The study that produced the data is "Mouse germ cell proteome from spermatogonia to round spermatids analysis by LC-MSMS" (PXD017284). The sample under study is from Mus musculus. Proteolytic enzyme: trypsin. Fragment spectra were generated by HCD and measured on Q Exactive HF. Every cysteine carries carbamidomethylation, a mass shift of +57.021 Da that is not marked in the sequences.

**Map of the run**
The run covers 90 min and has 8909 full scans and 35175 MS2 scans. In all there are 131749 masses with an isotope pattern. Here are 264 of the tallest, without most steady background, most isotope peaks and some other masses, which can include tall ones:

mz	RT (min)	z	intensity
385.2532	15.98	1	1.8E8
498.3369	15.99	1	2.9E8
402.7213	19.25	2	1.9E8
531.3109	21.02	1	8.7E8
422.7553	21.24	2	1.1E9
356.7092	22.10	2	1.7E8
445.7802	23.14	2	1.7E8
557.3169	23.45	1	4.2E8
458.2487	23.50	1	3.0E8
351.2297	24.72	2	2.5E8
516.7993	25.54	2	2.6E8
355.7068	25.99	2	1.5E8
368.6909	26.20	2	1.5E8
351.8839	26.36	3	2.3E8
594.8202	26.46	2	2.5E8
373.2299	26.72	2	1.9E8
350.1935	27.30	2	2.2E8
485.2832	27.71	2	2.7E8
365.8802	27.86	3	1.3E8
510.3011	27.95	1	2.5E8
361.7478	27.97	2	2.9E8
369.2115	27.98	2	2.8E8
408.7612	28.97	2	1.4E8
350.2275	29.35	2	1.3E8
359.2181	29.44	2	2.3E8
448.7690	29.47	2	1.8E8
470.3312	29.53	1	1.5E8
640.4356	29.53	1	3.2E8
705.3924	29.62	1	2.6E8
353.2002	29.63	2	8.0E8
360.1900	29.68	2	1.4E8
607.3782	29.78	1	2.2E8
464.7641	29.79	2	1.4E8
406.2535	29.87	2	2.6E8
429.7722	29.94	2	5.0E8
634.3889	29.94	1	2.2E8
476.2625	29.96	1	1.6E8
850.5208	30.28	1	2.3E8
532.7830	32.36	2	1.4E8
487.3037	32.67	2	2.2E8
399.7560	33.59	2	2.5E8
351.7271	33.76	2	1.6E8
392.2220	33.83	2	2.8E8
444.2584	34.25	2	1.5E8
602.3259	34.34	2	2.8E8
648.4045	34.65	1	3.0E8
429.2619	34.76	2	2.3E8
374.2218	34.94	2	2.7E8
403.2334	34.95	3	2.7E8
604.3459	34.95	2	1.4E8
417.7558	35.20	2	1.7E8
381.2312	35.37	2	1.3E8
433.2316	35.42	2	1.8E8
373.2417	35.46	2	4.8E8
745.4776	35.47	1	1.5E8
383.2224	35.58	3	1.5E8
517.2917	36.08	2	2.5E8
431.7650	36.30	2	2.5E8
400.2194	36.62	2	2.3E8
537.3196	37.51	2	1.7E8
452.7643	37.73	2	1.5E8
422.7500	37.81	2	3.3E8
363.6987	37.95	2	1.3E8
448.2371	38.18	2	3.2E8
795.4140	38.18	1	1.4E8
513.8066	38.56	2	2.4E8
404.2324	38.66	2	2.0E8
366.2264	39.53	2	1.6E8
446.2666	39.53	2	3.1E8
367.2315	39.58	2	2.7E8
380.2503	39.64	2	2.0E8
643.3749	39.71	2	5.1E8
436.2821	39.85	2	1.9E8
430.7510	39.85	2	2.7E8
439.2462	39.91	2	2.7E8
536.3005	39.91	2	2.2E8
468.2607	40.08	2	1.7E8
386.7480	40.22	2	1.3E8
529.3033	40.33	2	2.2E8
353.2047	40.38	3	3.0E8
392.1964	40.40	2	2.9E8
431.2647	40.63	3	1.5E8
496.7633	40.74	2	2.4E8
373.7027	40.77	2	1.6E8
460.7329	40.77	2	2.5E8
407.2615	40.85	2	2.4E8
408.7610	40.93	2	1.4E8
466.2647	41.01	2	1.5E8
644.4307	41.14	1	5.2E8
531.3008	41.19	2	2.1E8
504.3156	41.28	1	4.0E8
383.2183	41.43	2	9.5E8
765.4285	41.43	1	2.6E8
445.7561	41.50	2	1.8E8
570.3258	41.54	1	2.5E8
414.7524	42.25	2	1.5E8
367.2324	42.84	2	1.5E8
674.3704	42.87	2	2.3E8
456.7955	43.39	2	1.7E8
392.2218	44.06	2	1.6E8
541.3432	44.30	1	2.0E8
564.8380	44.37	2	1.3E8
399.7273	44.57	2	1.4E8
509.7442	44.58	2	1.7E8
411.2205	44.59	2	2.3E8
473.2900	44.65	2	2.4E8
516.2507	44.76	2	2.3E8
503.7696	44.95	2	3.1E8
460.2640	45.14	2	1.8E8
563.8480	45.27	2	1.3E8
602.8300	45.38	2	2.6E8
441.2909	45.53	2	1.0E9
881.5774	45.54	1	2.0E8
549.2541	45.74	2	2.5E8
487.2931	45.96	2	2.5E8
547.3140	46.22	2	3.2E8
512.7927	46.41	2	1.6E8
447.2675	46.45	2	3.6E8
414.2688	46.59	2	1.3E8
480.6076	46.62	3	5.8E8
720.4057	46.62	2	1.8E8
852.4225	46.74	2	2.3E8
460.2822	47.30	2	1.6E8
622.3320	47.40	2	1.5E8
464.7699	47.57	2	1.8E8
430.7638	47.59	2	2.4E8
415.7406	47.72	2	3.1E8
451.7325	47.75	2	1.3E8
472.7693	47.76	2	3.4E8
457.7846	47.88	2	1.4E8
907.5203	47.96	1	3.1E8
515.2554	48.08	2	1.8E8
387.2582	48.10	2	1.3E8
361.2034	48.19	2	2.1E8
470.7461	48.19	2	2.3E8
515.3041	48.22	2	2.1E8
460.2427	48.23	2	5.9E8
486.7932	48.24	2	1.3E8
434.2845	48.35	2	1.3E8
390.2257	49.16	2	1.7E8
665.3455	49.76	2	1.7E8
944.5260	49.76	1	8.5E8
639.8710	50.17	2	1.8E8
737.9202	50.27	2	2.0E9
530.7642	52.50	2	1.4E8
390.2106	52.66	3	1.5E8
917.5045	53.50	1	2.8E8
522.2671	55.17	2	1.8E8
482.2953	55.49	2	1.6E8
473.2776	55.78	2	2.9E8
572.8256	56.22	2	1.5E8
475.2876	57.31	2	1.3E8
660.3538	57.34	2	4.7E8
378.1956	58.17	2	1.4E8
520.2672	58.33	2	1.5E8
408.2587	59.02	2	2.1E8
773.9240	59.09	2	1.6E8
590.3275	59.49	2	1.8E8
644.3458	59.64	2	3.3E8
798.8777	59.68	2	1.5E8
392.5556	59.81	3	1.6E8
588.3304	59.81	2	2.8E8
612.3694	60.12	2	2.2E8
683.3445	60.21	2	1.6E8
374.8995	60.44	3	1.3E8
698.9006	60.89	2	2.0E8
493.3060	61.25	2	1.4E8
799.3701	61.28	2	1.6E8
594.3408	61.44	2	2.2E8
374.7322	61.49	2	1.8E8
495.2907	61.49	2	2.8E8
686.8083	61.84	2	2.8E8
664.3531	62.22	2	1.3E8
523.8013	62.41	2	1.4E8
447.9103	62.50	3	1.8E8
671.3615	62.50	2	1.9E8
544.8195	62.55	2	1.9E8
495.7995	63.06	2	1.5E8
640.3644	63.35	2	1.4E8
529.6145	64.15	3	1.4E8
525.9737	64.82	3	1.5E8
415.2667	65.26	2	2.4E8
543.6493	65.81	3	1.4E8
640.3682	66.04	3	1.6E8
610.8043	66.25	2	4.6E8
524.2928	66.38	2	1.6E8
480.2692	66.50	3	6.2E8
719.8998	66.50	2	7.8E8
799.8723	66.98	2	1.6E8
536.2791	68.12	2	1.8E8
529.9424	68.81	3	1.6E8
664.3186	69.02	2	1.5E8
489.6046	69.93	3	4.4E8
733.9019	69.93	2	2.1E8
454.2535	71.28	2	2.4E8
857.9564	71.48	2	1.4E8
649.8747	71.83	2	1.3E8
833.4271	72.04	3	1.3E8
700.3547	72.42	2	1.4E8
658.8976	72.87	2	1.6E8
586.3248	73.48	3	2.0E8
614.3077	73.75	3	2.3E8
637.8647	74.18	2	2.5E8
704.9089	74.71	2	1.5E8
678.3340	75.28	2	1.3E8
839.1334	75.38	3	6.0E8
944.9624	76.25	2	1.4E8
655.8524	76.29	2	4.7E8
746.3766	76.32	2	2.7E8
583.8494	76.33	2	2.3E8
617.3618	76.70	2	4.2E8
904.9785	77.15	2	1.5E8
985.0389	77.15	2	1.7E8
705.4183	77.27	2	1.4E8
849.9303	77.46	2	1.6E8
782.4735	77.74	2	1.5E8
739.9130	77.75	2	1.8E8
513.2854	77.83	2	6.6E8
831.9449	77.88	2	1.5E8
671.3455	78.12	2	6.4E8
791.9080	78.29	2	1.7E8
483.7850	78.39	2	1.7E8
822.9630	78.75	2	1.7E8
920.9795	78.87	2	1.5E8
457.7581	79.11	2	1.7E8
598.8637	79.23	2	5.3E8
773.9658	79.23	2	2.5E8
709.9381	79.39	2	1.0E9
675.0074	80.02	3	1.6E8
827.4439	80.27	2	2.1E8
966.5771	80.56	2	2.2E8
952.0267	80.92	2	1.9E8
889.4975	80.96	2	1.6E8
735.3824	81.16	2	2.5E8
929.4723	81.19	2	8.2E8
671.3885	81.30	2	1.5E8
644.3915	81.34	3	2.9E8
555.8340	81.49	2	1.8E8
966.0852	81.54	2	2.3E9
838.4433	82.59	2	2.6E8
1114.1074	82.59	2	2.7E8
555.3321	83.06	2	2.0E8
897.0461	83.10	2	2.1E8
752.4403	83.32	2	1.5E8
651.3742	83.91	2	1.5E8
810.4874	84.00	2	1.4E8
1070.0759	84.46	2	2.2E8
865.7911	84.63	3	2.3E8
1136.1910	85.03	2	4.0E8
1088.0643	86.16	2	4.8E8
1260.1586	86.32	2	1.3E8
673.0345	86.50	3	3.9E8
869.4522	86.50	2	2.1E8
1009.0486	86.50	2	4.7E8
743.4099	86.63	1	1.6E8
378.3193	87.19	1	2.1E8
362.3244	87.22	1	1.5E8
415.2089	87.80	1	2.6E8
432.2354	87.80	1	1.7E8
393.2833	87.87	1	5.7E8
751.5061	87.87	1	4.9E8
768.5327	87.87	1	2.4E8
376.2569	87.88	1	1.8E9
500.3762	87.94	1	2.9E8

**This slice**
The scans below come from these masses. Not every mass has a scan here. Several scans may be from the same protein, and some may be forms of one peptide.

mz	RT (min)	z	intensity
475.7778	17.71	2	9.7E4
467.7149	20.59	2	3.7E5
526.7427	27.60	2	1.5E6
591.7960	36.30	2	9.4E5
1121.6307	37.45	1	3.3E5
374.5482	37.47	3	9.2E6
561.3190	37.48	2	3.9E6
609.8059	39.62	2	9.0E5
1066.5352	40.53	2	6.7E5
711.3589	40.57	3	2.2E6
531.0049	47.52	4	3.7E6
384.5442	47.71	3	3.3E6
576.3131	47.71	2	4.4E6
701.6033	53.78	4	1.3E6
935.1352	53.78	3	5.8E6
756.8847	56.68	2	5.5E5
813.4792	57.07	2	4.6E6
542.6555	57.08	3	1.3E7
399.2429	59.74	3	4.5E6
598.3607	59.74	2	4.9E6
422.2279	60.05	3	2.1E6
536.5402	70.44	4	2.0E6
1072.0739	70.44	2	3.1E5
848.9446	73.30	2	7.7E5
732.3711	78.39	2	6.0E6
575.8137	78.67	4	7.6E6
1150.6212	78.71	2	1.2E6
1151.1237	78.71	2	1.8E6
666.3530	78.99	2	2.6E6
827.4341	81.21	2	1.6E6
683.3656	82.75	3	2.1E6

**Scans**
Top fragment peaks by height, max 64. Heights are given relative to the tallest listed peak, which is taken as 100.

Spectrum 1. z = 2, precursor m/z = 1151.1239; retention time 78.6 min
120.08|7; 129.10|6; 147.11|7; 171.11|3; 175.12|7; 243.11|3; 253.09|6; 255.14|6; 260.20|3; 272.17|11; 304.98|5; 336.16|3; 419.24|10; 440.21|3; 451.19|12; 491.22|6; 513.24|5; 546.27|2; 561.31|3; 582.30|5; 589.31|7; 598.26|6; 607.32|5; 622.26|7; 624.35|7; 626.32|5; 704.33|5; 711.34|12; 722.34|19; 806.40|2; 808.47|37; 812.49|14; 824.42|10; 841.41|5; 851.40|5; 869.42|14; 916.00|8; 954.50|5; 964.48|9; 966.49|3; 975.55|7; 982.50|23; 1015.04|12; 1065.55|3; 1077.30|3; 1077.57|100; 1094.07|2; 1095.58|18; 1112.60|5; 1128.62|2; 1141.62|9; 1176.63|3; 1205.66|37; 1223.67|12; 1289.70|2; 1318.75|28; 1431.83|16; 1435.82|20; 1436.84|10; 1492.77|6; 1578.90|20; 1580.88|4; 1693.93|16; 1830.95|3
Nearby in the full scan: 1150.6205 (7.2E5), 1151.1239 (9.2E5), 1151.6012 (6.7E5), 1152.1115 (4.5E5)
ID: IGTPTHDFLLKPGDLLYFPR picked at isotope +1
Match confidence: 0.99
Next best: none
Interpreted peaks: 120.08 is F immonium, 171.11 is b2, 175.12 is y1, 253.09 is int(HD), 255.14 is y2-NH3, 272.17 is y2, 336.16 is int(PTH), 419.24 is y3, 451.19 is int(PTHD), 513.24 is int(HDFL), 582.30 is y4, 589.31 is b6-H2O, 598.26 is int(PTHDF), 607.32 is b6, 704.33 is b7-H2O, 711.34 is int(PTHDFL), 722.34 is b7, 808.47 is y6, 841.41 is a8, 851.40 is b8-H2O, 869.42 is b8, 916.00 is y15++, 954.50 is a9, 964.48 is b9-H2O, 982.50 is b9, 1015.04 is b18++, 1065.55 is y18++, 1077.57 is y9, 1094.07 is y19++, 1095.58 is b10, 1141.62 is p-H2O++, 1205.66 is y10, 1223.67 is b11, 1318.75 is y11, 1431.83 is y12, 1492.77 is b14, 1578.90 is y13, 1693.93 is y14, 1830.95 is y15

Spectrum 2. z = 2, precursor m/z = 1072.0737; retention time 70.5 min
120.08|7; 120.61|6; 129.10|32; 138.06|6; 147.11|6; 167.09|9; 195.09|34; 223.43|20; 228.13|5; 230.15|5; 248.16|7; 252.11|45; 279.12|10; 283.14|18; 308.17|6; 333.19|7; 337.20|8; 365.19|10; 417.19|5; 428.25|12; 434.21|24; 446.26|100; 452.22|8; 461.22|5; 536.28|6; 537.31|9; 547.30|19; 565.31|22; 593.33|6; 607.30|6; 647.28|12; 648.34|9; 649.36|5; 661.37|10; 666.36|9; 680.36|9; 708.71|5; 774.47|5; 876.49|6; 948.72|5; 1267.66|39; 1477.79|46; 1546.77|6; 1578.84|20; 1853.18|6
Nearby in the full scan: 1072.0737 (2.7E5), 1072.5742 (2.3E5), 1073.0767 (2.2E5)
ID: GHGLSITPLPAGHMIGGTIWK
Match confidence: 0.99
Next best: none
Interpreted peaks: 129.10 is y1-H2O, 147.11 is y1, 167.09 is a2, 195.09 is b2, 228.13 is int(IGG), 252.11 is b3, 308.17 is int(HGL), 333.19 is y2, 337.20 is a4, 365.19 is b4, 434.21 is b5-H2O, 452.22 is b5, 547.30 is b6-H2O, 565.31 is b6, 607.30 is int(PAGHMI), 648.34 is b7-H2O, 661.37 is y6, 666.36 is b7, 774.47 is y7, 876.49 is b9, 1267.66 is y12, 1477.79 is y14, 1578.84 is y15

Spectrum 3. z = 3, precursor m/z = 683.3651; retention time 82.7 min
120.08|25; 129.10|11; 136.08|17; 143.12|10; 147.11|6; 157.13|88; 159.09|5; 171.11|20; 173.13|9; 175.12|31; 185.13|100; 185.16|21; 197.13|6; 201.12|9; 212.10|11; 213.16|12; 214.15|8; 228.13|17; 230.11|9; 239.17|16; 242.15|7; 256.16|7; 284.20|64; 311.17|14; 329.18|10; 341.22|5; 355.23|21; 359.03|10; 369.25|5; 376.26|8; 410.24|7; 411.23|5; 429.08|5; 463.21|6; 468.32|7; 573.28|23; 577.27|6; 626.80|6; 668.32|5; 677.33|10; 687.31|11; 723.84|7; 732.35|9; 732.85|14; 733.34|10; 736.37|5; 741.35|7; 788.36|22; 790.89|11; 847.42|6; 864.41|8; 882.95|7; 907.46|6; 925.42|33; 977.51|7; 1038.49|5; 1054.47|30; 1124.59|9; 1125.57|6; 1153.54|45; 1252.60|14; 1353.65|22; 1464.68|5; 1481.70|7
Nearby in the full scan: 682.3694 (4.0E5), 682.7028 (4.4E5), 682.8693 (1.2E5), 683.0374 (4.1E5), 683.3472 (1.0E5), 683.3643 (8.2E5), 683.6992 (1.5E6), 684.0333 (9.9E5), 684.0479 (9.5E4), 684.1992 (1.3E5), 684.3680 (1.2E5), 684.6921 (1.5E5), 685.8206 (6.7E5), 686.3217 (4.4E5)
ID: ALVALVQTVVEHTNPWDR
Match confidence: 0.99
Next best: none
Interpreted peaks: 143.12 is int(VA-CO), 157.13 is a2, 159.09 is W immonium, 171.11 is int(VA), 173.13 is int(TV-CO), 175.12 is y1, 185.13 is b2, 185.16 is int(LV-CO), 201.12 is int(TV), 212.10 is int(NP), 213.16 is int(LV), 228.13 is int(VQ), 230.11 is int(QT), 284.20 is b3, 311.17 is int(VQT-H2O), 329.18 is int(VQT), 341.22 is int(LVQ), 355.23 is b4, 463.21 is y7++, 468.32 is b5, 573.28 is y4, 577.27 is y9++, 626.80 is y10++, 668.32 is y11-H2O++, 677.33 is y11++, 687.31 is y5, 732.35 is y12-H2O++, 732.85 is y12-NH3++, 741.35 is y12++, 788.36 is y6, 790.89 is y13++, 847.42 is y14++, 882.95 is y15++, 925.42 is y7, 1054.47 is y8, 1153.54 is y9, 1252.60 is y10, 1353.65 is y11, 1464.68 is y12-NH3, 1481.70 is y12

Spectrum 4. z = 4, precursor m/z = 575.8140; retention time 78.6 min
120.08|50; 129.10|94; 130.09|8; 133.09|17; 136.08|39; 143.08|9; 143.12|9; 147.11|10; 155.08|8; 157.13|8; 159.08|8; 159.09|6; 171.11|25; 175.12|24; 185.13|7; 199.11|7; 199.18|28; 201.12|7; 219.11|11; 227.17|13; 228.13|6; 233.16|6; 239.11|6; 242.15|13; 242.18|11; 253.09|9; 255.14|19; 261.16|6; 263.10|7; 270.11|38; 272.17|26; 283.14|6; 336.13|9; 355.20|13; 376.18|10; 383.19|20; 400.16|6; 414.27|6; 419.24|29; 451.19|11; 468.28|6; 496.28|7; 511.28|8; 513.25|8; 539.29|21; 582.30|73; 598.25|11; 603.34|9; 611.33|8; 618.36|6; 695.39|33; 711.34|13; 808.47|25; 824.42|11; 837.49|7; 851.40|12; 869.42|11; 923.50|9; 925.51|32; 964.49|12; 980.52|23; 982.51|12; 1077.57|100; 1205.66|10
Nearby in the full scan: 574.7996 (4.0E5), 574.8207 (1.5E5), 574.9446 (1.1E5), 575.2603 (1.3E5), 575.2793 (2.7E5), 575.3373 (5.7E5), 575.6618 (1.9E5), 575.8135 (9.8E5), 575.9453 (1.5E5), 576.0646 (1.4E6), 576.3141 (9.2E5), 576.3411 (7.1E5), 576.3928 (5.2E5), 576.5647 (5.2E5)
ID: IGTPTHDFLLKPGDLLYFPR
Match confidence: 0.99
Next best: none
Interpreted peaks: 120.08 is F immonium, 136.08 is Y immonium, 143.12 is a2, 155.08 is int(PG), 159.08 is int(GT), 171.11 is b2, 175.12 is y1, 199.11 is int(TP), 199.18 is int(LL-CO), 227.17 is int(LL), 233.16 is int(FL-CO), 239.11 is int(TH), 242.18 is int(LK), 253.09 is int(HD), 255.14 is y2-NH3, 261.16 is int(FL), 263.10 is int(DF), 270.11 is int(PGD), 272.17 is y2, 283.14 is y4-NH3++, 376.18 is int(DFL), 383.19 is int(PGDL), 400.16 is int(HDF), 419.24 is y3, 451.19 is int(PTHD), 496.28 is int(PGDLL), 513.25 is int(HDFL), 539.29 is y9++, 582.30 is y4, 603.34 is y10++, 695.39 is y5, 711.34 is int(PTHDFL), 808.47 is y6, 851.40 is b8-H2O, 869.42 is b8, 923.50 is y7, 964.49 is b9-H2O, 980.52 is y8, 1077.57 is y9, 1205.66 is y10

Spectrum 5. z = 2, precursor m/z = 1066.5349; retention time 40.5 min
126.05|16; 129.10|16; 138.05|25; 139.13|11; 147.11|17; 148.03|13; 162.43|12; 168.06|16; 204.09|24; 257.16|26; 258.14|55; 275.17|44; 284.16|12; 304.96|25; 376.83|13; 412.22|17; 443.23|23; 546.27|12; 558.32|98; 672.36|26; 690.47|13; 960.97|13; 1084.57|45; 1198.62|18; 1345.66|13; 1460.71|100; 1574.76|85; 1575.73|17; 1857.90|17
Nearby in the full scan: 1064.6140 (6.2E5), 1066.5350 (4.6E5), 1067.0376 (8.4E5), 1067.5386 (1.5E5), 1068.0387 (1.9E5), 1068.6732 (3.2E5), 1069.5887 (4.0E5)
ID: ASQRPVSSTGINFDNPSVQK
Match confidence: 0.90
Next best: none
Interpreted peaks: 129.10 is y1-H2O, 147.11 is y1, 257.16 is y2-H2O, 258.14 is y2-NH3, 275.17 is y2, 284.16 is int(PVS), 412.22 is int(PSVQ), 443.23 is b4, 558.32 is y5, 672.36 is y6, 1084.57 is b11, 1198.62 is b12, 1345.66 is b13, 1460.71 is b14, 1574.76 is b15, 1857.90 is b18

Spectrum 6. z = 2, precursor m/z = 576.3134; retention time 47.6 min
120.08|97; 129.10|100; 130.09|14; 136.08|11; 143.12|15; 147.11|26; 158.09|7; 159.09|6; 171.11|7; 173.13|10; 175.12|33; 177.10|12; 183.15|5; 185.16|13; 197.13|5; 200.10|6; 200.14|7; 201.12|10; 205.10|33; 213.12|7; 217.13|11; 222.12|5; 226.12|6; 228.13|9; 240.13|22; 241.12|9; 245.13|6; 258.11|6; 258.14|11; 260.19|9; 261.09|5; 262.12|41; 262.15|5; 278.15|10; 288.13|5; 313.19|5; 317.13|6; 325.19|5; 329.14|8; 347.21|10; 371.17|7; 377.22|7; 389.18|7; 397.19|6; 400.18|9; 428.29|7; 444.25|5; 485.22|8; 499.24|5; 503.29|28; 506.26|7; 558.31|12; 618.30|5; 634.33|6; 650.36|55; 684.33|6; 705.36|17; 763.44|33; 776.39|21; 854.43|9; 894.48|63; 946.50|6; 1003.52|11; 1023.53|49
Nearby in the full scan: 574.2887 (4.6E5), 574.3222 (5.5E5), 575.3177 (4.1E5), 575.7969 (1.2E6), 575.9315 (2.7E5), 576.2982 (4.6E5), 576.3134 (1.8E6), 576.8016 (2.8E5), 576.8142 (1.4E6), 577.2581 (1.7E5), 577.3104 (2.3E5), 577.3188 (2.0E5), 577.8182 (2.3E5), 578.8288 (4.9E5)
ID: KEMLFGSLAR
Match confidence: 0.99
Next best: none
Interpreted peaks: 120.08 is F immonium, 158.09 is y1-NH3, 173.13 is int(SL-CO), 175.12 is y1, 177.10 is int(FG-CO), 201.12 is int(SL), 205.10 is int(FG), 217.13 is int(ML-CO), 240.13 is b2-H2O, 241.12 is b2-NH3, 245.13 is int(ML), 258.14 is b2, 261.09 is int(EM), 371.17 is b3-H2O, 389.18 is b3, 503.29 is y5, 650.36 is y6, 763.44 is y7, 894.48 is y8, 1023.53 is y9

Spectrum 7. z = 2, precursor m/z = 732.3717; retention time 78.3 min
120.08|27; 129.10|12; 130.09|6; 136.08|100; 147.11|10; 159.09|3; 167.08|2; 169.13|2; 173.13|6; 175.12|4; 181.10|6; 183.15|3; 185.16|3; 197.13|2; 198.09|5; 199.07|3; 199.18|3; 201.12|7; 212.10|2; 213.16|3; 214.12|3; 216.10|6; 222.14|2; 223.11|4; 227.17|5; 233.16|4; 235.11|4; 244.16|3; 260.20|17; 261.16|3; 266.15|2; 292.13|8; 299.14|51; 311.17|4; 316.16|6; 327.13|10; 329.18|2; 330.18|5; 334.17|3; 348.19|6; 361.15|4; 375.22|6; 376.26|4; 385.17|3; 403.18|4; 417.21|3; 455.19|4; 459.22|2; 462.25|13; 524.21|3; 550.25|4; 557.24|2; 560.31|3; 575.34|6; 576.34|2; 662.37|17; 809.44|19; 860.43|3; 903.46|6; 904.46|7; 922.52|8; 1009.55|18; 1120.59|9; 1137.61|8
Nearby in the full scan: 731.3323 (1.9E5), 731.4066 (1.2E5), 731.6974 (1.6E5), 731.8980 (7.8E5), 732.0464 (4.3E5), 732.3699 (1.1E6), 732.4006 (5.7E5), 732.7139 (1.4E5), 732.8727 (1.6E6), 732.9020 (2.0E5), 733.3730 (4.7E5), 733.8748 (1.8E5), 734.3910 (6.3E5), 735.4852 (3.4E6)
ID: YYQSLFSLSDLK
Match confidence: 0.99
Next best: none
Interpreted peaks: 120.08 is F immonium, 129.10 is y1-H2O, 130.09 is y1-NH3, 136.08 is Y immonium, 147.11 is y1, 173.13 is int(SL-CO), 198.09 is int(QS-H2O), 201.12 is int(SL), 216.10 is int(QS), 233.16 is int(LF-CO), 235.11 is int(FS), 260.20 is y2, 261.16 is int(LF), 292.13 is int(YQ), 299.14 is a2, 311.17 is int(QSL-H2O), 327.13 is b2, 329.18 is int(QSL), 330.18 is int(SLF-H2O), 348.19 is int(SLF), 375.22 is y3, 403.18 is int(SLSD), 455.19 is b3, 462.25 is y4, 524.21 is b4-H2O, 560.31 is y10-H2O++, 575.34 is y5, 662.37 is y6, 809.44 is y7, 922.52 is y8, 1009.55 is y9, 1120.59 is y10-NH3, 1137.61 is y10

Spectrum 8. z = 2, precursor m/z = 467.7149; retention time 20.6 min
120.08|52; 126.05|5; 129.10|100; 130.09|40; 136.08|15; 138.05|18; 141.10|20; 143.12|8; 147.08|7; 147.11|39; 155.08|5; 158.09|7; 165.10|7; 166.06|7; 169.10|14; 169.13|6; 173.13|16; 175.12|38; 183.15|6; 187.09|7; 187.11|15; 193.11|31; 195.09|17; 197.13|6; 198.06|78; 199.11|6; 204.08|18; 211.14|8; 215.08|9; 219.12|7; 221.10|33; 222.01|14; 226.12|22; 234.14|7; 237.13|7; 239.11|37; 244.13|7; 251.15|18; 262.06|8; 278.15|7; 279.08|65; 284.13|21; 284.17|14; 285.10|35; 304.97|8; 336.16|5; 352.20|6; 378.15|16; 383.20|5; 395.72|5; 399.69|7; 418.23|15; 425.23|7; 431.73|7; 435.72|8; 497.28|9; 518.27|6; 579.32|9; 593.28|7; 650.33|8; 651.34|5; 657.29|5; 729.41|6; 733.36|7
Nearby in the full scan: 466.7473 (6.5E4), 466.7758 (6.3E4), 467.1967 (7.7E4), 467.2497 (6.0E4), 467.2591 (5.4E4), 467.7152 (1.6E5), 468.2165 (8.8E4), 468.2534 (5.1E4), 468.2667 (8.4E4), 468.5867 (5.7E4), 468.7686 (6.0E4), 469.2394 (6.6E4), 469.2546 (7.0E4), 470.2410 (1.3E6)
ID: HM[Oxidation]PQFMK
Match confidence: 0.98
Next best: none
Interpreted peaks: 120.08 is F immonium, 129.10 is y1-H2O, 130.09 is y1-NH3, 147.11 is y1, 221.10 is b2-CH4SO, 278.15 is y2, 285.10 is b2, 425.23 is y3, 435.72 is p-CH4SO++, 593.28 is b5-CH4SO, 650.33 is y5

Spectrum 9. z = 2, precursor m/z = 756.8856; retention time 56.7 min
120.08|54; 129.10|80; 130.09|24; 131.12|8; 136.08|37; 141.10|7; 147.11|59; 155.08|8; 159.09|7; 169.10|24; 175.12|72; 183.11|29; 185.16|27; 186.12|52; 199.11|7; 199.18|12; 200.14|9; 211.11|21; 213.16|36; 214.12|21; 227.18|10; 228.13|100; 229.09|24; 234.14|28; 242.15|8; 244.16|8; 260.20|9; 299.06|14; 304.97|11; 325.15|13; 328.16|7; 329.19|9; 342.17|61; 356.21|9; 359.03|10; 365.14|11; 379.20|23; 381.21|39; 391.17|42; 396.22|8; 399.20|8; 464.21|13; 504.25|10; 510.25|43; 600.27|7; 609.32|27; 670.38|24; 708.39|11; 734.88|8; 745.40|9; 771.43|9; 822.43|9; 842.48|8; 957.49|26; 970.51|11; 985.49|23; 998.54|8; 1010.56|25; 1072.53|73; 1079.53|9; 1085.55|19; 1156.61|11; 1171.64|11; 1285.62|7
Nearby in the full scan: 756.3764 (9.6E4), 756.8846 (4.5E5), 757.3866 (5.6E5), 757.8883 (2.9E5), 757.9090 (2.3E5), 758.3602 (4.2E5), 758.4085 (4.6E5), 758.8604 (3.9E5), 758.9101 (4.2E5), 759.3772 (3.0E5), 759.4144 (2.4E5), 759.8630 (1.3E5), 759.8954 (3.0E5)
ID: LNNVSYNVVEFSK
Match confidence: 0.99
Next best: none
Interpreted peaks: 120.08 is F immonium, 129.10 is y1-H2O, 130.09 is y1-NH3, 136.08 is Y immonium, 147.11 is y1, 186.12 is int(NV-CO), 200.14 is a2, 211.11 is b2-NH3, 214.12 is int(NV), 228.13 is b2, 229.09 is int(NN), 234.14 is y2, 325.15 is b3-NH3, 328.16 is int(NNV), 342.17 is b3, 365.14 is int(SYN), 381.21 is y3, 464.21 is int(NVSY), 510.25 is y4, 609.32 is y5, 708.39 is y6, 822.43 is y7, 985.49 is y8, 1072.53 is y9

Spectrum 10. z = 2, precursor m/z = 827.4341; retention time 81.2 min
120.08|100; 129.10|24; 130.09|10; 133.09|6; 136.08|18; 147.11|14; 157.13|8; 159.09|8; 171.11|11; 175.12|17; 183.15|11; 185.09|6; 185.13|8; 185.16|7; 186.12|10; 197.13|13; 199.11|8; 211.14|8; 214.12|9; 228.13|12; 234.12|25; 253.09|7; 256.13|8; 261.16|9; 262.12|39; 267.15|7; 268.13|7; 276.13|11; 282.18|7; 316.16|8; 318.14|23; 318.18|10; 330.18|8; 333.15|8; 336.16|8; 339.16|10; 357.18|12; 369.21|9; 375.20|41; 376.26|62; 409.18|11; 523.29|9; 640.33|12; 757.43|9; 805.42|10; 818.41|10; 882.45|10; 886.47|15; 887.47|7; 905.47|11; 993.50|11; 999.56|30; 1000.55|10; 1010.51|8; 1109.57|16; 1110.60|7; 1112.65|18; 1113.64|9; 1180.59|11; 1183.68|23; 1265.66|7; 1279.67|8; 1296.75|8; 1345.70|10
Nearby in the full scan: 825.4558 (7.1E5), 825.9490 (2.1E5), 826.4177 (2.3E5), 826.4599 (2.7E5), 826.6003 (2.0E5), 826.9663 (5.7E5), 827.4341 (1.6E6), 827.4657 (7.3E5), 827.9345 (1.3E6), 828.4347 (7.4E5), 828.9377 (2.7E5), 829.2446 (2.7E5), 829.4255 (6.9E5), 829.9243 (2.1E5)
ID: NFLVFQGAVESIAMK
Match confidence: 0.90
Next best: none
Interpreted peaks: 120.08 is F immonium, 129.10 is y1-H2O, 130.09 is y1-NH3, 147.11 is y1, 228.13 is int(GAV), 234.12 is a2, 262.12 is b2, 333.15 is int(FQG), 357.18 is int(GAVE), 375.20 is b3, 887.47 is y9-H2O, 905.47 is y9, 1180.59 is y11, 1279.67 is y12

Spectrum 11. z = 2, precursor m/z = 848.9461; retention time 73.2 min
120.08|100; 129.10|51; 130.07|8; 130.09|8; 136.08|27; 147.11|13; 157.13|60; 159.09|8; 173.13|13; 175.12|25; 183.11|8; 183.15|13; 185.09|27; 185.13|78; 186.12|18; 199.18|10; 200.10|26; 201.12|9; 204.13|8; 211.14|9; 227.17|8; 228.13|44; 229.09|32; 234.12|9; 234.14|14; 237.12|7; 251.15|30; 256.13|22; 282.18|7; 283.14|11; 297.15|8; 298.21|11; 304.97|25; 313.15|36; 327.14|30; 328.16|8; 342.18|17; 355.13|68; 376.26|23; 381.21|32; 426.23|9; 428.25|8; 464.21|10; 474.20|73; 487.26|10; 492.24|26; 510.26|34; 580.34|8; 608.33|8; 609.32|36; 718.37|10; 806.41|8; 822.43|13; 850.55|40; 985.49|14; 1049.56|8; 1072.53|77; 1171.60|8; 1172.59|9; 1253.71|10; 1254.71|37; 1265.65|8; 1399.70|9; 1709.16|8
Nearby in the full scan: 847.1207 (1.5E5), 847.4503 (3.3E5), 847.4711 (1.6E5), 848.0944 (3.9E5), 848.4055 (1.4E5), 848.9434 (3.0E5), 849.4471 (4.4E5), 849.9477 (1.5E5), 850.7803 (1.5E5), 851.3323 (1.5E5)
Against scan 9, this peptide measures about 184.12 Da heavier. Recurring here: that scan's y1, y2, y3, y4, y5, y7, y8 and y9.
ID: ALLNNVSYNVVEFSK
Match confidence: 0.99
Next best: none
Interpreted peaks: 120.08 is F immonium, 129.10 is y1-H2O, 130.09 is y1-NH3, 136.08 is Y immonium, 147.11 is y1, 157.13 is a2, 185.13 is b2, 234.14 is y2, 298.21 is b3, 328.16 is int(NNV), 342.18 is int(LNN), 381.21 is y3, 464.21 is int(NVSY), 492.24 is y4-H2O, 510.26 is y4, 608.33 is b6-NH3, 609.32 is y5, 822.43 is y7, 985.49 is y8, 1072.53 is y9, 1171.60 is y10, 1399.70 is y12

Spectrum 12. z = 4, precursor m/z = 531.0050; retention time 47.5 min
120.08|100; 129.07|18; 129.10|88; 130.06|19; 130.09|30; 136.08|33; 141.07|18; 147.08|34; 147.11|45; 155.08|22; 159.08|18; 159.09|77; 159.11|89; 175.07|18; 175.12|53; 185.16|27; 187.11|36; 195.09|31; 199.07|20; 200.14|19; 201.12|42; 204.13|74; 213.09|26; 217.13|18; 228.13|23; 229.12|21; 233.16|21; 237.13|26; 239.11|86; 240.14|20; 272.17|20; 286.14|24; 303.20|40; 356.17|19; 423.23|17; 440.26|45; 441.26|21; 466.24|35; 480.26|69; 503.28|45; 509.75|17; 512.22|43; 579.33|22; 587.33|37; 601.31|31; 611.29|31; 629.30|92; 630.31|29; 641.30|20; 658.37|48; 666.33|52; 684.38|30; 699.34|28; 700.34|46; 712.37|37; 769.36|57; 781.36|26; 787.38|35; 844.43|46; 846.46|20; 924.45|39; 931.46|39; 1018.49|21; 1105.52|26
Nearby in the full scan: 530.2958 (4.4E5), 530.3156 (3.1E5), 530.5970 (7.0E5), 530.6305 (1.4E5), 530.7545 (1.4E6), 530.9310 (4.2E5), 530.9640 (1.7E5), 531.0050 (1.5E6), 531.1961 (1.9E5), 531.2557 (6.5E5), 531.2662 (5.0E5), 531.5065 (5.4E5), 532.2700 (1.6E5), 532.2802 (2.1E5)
ID: unknown

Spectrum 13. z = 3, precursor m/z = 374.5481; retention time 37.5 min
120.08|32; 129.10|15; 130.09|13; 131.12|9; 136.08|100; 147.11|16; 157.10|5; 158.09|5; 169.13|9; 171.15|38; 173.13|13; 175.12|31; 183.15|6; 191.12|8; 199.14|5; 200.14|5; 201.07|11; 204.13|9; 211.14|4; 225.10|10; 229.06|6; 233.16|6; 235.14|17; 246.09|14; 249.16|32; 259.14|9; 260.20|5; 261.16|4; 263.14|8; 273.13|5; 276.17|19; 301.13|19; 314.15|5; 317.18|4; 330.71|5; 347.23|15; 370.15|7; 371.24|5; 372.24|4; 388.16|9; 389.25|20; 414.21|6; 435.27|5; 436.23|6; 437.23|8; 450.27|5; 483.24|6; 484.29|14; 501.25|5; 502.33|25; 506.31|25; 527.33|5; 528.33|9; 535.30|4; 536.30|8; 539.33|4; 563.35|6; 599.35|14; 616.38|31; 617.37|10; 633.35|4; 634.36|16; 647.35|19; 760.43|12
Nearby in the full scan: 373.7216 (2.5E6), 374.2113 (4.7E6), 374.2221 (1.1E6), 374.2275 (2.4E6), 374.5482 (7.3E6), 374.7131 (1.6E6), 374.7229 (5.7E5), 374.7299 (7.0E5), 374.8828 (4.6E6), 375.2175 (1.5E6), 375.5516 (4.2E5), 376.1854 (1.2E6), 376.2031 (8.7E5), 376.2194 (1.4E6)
ID: VVYIYHSLK
Match confidence: 0.99
Next best: none
Interpreted peaks: 129.10 is y1-H2O, 130.09 is y1-NH3, 136.08 is Y immonium, 147.11 is y1, 171.15 is a2, 199.14 is b2, 260.20 is y2, 347.23 is y3, 370.15 is int(YHS-H2O), 388.16 is int(YHS), 414.21 is int(IYH), 484.29 is y4, 501.25 is int(IYHS), 647.35 is y5, 760.43 is y6

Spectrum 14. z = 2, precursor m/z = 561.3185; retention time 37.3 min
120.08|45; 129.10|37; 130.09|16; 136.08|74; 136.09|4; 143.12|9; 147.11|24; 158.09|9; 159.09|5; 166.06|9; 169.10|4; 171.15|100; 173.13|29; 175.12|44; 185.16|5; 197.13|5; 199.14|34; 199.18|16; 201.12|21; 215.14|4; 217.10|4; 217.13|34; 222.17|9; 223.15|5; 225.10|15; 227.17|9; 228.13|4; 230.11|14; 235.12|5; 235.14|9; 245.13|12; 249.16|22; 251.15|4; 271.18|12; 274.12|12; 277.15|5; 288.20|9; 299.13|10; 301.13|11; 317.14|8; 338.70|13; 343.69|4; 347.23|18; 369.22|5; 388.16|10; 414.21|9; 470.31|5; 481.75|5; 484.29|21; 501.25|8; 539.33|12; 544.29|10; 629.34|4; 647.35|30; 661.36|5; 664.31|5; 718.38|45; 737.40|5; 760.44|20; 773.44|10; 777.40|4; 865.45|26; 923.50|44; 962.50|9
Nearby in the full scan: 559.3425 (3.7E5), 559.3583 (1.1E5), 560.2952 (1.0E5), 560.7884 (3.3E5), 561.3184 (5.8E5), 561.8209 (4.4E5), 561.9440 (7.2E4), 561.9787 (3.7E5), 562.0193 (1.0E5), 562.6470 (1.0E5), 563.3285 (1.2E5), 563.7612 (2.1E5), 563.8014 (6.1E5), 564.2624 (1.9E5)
Same neutral mass as scan 13, at another charge and at about the same time. The peaks in common include scan 13's b2, y1, y3, y4, y5 and y6.
ID: VVYIYHSLK
Match confidence: 0.99
Next best: none
Interpreted peaks: 129.10 is y1-H2O, 130.09 is y1-NH3, 136.08 is Y immonium, 147.11 is y1, 171.15 is a2, 199.14 is b2, 347.23 is y3, 388.16 is int(YHS), 414.21 is int(IYH), 484.29 is y4, 501.25 is int(IYHS), 629.34 is y5-H2O, 647.35 is y5, 760.44 is y6, 923.50 is y7

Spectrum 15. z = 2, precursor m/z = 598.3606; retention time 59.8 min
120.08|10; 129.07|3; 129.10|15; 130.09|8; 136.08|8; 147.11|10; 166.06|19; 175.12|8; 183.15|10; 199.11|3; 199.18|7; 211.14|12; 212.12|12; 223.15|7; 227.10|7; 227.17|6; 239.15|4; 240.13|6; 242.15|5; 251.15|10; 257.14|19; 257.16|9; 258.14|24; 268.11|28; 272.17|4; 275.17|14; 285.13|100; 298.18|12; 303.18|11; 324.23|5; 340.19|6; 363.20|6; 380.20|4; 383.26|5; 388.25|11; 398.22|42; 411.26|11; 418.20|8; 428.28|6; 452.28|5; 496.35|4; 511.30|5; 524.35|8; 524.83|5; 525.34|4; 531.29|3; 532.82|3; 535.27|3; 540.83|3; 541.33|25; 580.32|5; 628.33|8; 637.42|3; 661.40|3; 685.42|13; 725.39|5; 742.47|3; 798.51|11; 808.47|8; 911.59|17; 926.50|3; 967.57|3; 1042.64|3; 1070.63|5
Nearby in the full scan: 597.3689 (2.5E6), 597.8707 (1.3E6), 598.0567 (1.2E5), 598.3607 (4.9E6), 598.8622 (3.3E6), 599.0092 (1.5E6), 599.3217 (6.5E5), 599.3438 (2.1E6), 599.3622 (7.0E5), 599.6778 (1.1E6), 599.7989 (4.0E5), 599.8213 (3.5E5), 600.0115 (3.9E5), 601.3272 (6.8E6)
ID: FHLISPLIQK
Match confidence: 0.99
Next best: none
Interpreted peaks: 120.08 is F immonium, 129.10 is y1-H2O, 130.09 is y1-NH3, 147.11 is y1, 183.15 is int(PL-CO), 199.18 is int(LI-CO), 211.14 is int(PL), 223.15 is int(HL-CO), 227.17 is int(LI), 242.15 is int(IQ), 251.15 is int(HL), 257.14 is a2, 257.16 is y2-H2O, 258.14 is y2-NH3, 275.17 is y2, 285.13 is b2, 298.18 is int(ISP), 324.23 is int(PLI), 380.20 is b3-H2O, 388.25 is y3, 398.22 is b3, 411.26 is int(LISP), 452.28 is int(PLIQ), 511.30 is b4, 524.83 is y9++, 580.32 is b5-H2O, 685.42 is y6, 798.51 is y7, 808.47 is b7, 911.59 is y8

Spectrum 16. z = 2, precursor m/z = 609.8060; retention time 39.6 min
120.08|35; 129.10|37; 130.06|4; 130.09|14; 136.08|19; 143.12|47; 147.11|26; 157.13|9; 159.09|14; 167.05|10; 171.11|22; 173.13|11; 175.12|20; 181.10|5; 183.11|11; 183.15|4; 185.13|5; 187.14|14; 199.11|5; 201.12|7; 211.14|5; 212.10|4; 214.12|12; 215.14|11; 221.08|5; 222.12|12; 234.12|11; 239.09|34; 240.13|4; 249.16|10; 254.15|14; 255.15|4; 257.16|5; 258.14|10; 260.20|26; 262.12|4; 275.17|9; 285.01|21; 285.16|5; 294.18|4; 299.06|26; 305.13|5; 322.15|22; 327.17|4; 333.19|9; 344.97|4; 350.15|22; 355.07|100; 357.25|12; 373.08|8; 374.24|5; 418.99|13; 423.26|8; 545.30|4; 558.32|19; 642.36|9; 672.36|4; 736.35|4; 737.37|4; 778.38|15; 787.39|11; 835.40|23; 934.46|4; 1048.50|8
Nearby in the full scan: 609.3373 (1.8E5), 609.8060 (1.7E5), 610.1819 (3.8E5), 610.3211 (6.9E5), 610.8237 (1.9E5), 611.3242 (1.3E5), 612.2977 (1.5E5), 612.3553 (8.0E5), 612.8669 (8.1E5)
Relative to scan 5, this peptide measures about 913.46 Da lighter. Recurring here: scan 5's y1, y2, y5 and y6. Shifted by that mass: that scan's b11 to 171.11 (b2 here), b12 to 285.16 (b3 here).
ID: GINFDNPSVQK
Match confidence: 0.99
Next best: none
Interpreted peaks: 120.08 is F immonium, 129.10 is y1-H2O, 130.09 is y1-NH3, 143.12 is a2, 147.11 is y1, 171.11 is b2, 257.16 is a3, 258.14 is y2-NH3, 275.17 is y2, 285.16 is b3, 374.24 is y3, 558.32 is y5, 672.36 is y6, 787.39 is y7, 934.46 is y8, 1048.50 is y9

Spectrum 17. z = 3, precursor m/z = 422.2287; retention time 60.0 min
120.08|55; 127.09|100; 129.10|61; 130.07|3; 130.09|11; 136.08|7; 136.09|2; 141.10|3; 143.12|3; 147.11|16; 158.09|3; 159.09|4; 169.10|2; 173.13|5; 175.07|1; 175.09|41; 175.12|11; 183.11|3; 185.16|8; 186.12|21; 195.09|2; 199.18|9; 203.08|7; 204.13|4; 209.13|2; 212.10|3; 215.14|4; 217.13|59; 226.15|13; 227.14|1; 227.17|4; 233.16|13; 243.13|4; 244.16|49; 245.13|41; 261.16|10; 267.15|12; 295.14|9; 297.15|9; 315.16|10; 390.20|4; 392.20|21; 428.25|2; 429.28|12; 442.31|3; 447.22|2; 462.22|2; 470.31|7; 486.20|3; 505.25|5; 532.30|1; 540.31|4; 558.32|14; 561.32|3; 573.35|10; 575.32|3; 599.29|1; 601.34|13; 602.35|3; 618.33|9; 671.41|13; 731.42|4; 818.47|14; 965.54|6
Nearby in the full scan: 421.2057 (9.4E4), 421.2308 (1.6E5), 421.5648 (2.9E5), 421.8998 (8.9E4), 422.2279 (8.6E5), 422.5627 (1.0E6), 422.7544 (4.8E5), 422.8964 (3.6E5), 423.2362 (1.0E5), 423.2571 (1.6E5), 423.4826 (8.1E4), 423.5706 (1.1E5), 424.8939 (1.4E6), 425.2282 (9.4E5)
ID: AMPFFLEGKPK
Match confidence: 0.99
Next best: none
Interpreted peaks: 120.08 is F immonium, 129.10 is y1-H2O, 130.09 is y1-NH3, 147.11 is y1, 175.09 is a2, 203.08 is b2, 226.15 is y2-H2O, 227.14 is y2-NH3, 244.16 is y2, 297.15 is int(EGK-H2O), 315.16 is int(EGK), 390.20 is int(FLE), 392.20 is int(PFF), 428.25 is int(LEGK), 429.28 is y4, 447.22 is int(FLEG), 540.31 is y5-H2O, 558.32 is y5, 671.41 is y6, 818.47 is y7, 965.54 is y8

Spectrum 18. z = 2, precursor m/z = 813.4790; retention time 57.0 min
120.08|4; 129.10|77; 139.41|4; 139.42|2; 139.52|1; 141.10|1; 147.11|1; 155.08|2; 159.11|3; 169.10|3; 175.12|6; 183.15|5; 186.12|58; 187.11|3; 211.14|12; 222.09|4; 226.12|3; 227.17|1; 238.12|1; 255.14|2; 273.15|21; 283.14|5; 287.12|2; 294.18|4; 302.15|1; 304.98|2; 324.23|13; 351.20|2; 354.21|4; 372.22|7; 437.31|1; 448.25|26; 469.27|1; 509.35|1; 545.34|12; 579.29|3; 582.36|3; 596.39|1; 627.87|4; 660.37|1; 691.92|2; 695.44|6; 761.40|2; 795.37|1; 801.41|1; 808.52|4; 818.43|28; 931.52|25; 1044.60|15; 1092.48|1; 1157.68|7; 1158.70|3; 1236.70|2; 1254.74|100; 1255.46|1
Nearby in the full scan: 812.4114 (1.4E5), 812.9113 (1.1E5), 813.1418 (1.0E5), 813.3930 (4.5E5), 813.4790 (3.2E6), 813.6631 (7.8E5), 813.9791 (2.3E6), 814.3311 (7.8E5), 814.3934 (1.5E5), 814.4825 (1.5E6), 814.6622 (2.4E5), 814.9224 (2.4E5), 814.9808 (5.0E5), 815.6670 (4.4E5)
ID: VSGKPLLIGTDVSLAR
Match confidence: 0.99
Next best: none
Interpreted peaks: 159.11 is a2, 169.10 is b2-H2O, 175.12 is y1, 183.15 is int(PL-CO), 186.12 is int(GK), 187.11 is b2, 211.14 is int(PL), 226.12 is b3-H2O, 227.17 is int(LL), 255.14 is int(SGK-H2O), 273.15 is int(SGK), 324.23 is int(PLL), 354.21 is b4-H2O, 372.22 is b4, 437.31 is int(PLLI), 469.27 is b5, 545.34 is y5, 582.36 is b6, 627.87 is y12++, 660.37 is y6, 691.92 is y13++, 695.44 is b7, 761.40 is y7, 801.41 is y8-NH3, 808.52 is b8, 818.43 is y8, 931.52 is y9, 1044.60 is y10, 1157.68 is y11, 1254.74 is y12

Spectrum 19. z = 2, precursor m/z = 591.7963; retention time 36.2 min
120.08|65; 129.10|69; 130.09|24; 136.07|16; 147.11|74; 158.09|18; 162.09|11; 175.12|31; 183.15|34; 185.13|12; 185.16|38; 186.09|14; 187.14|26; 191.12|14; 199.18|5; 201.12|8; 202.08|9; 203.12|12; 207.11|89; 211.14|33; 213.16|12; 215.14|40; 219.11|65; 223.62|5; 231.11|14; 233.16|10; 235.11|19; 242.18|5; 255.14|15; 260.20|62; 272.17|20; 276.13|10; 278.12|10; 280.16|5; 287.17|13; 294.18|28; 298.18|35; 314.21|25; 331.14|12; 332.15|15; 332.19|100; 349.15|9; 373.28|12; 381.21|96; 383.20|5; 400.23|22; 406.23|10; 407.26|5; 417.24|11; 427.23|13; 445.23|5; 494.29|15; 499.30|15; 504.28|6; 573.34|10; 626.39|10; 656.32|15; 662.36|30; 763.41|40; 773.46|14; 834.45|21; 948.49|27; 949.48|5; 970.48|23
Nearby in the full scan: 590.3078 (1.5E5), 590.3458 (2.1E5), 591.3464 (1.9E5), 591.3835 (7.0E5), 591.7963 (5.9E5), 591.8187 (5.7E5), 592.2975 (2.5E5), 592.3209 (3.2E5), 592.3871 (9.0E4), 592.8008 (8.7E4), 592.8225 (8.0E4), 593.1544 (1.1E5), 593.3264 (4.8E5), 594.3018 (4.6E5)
ID: SFNATYVQPR
Match confidence: 0.99
Next best: none
Interpreted peaks: 120.08 is F immonium, 136.07 is Y immonium, 158.09 is y1-NH3, 175.12 is y1, 207.11 is a2, 235.11 is b2, 255.14 is y2-NH3, 272.17 is y2, 331.14 is b3-H2O, 349.15 is b3, 383.20 is y3-NH3, 400.23 is y3, 499.30 is y4, 662.36 is y5, 763.41 is y6, 834.45 is y7, 948.49 is y8

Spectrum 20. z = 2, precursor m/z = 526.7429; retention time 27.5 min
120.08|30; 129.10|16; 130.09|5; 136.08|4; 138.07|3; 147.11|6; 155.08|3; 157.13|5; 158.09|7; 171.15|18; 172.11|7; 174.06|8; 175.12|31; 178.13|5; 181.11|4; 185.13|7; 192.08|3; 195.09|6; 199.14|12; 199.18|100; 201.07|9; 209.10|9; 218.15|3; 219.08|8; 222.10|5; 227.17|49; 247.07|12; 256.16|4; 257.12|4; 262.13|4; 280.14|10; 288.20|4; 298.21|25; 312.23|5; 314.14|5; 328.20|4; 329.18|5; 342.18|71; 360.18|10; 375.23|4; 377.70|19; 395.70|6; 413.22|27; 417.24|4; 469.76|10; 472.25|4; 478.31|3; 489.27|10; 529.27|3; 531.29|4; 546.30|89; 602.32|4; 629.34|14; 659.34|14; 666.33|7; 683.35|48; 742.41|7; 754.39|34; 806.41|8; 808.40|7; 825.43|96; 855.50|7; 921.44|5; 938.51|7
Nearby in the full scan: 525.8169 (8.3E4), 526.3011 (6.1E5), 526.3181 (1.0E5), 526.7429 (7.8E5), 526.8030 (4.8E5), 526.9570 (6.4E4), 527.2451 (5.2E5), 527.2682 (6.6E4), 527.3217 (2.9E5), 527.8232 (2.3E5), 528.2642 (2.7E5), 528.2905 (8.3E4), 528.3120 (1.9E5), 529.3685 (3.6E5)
ID: MDFGANAQAK
Match confidence: 0.90
Next best: none
Interpreted peaks: 120.08 is F immonium, 129.10 is y1-H2O, 130.09 is y1-NH3, 147.11 is y1, 218.15 is y2, 219.08 is a2, 247.07 is b2, 328.20 is y3-H2O, 329.18 is y3-NH3, 417.24 is y4, 531.29 is y5, 602.32 is y6, 659.34 is y7, 806.41 is y8, 921.44 is y9

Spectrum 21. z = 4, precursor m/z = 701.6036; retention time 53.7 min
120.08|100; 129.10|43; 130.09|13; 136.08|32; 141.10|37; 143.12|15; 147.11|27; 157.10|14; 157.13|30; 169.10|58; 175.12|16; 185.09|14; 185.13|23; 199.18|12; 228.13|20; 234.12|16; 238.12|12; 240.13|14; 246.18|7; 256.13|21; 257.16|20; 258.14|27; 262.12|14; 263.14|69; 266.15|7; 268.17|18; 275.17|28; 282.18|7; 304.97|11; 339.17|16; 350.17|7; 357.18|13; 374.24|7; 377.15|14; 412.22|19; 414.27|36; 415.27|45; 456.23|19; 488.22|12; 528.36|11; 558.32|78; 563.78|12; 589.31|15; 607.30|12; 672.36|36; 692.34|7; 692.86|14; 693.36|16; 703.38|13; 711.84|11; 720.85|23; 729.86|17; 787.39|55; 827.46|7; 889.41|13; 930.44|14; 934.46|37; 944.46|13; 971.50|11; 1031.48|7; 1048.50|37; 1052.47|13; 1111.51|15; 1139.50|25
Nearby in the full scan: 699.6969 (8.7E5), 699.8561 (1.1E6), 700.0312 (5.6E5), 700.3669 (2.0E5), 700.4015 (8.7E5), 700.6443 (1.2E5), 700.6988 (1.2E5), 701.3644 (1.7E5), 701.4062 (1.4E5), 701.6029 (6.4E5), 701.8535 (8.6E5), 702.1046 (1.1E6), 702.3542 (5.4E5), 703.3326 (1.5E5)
Compared with scan 5, the neutral mass is about 671.33 Da heavier. Shared peaks include that scan's y1, y2, y5 and y6.
ID: LAPASTMASQRPVSSTGINFDNPSVQK
Match confidence: 0.90
Next best: none
Interpreted peaks: 120.08 is F immonium, 129.10 is y1-H2O, 130.09 is y1-NH3, 147.11 is y1, 157.13 is a2, 185.13 is b2, 238.12 is int(PAS-H2O), 240.13 is int(APA), 256.13 is int(PAS), 257.16 is y2-H2O, 258.14 is y2-NH3, 275.17 is y2, 282.18 is b3, 357.18 is int(PAST), 374.24 is y3, 377.15 is int(NFD), 412.22 is int(PSVQ), 488.22 is int(PASTM), 558.32 is y5, 672.36 is y6, 787.39 is y7, 934.46 is y8, 1031.48 is y9-NH3, 1048.50 is y9

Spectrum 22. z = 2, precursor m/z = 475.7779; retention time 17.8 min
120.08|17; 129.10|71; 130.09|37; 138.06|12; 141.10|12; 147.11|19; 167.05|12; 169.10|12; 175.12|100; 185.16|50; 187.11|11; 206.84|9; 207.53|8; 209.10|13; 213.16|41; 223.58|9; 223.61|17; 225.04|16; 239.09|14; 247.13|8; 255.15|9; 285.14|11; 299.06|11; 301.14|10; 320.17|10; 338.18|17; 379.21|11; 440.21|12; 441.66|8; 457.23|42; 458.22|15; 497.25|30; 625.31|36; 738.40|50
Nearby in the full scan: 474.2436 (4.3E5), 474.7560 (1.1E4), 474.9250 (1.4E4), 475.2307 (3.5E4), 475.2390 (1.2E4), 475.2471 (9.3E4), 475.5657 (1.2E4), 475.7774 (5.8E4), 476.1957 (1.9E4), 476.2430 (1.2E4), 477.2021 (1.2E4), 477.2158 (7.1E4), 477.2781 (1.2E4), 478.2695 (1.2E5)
ID: VLLQAHNR
Match confidence: 0.95
Next best: none
Interpreted peaks: 175.12 is y1, 185.16 is a2, 209.10 is int(AH), 213.16 is b2, 497.25 is y4, 625.31 is y5, 738.40 is y6

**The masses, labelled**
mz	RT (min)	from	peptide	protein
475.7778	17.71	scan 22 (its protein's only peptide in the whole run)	VLLQAHNR	Slc25a16 (rests on one peptide)
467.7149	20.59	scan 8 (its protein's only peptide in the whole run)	HM[Oxidation]PQFMK	Rexo2 (rests on one peptide)
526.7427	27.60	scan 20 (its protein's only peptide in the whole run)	MDFGANAQAK	Asb9 (rests on one peptide)
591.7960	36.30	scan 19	SFNATYVQPR	Cpsf2
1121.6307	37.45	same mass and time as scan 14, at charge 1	VVYIYHSLK	Riox2
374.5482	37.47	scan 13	VVYIYHSLK	Riox2
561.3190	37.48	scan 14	VVYIYHSLK	Riox2
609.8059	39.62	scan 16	GINFDNPSVQK	Ncoa5
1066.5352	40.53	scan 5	ASQRPVSSTGINFDNPSVQK	Ncoa5
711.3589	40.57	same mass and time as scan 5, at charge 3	ASQRPVSSTGINFDNPSVQK	Ncoa5
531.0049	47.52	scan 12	unlabelled	-
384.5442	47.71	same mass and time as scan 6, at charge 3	KEMLFGSLAR	Nrdc
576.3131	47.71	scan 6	KEMLFGSLAR	Nrdc
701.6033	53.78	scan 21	LAPASTMASQRPVSSTGINFDNPSVQK	Ncoa5
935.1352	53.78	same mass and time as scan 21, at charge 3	LAPASTMASQRPVSSTGINFDNPSVQK	Ncoa5
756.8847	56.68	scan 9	LNNVSYNVVEFSK	Cpsf2
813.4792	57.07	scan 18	VSGKPLLIGTDVSLAR	Dcaf1
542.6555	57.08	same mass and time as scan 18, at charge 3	VSGKPLLIGTDVSLAR	Dcaf1
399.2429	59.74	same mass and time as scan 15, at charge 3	FHLISPLIQK	Nrdc
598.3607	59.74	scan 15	FHLISPLIQK	Nrdc
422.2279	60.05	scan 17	AMPFFLEGKPK	Tdrd7
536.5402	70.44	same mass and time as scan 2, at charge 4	GHGLSITPLPAGHMIGGTIWK	Cpsf2
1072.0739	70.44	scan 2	GHGLSITPLPAGHMIGGTIWK	Cpsf2
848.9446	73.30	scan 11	ALLNNVSYNVVEFSK	Cpsf2
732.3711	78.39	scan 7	YYQSLFSLSDLK	Riox2
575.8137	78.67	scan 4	IGTPTHDFLLKPGDLLYFPR	Riox2
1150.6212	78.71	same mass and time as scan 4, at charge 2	IGTPTHDFLLKPGDLLYFPR	Riox2
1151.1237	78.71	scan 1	IGTPTHDFLLKPGDLLYFPR picked at isotope +1	Riox2
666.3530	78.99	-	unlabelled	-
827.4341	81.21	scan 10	NFLVFQGAVESIAMK	Smc1a
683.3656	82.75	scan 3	ALVALVQTVVEHTNPWDR	Tdrd7

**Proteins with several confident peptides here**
- Scans 1, 4, 7, 13 and 14: 3 peptides of Ribosomal oxygenase 2 (Riox2, Q8CD15). These scans cover residues 76-87, 217-236 and 390-398 of its 465 residues.
- Scans 2, 9, 11 and 19: 4 peptides of Cleavage and polyadenylation specificity factor subunit 2 (Cpsf2, O35218). These scans cover residues 141-161, 202-211 and 267-281 of its 782 residues.
- Scans 3 and 17: 2 peptides of Tudor domain-containing protein 7 (Tdrd7, Q8K1H1). These scans cover residues 110-120 and 1036-1053 of its 1086 residues.
- Scans 5, 16 and 21: 3 peptides of Nuclear receptor coactivator 5 (Ncoa5, Q91W39). These scans cover residues 516-542 of its 579 residues.
- Scans 6 and 15: 2 peptides of Nardilysin (Nrdc, Q8BHG1). These scans cover residues 337-346 and 719-728 of its 1161 residues.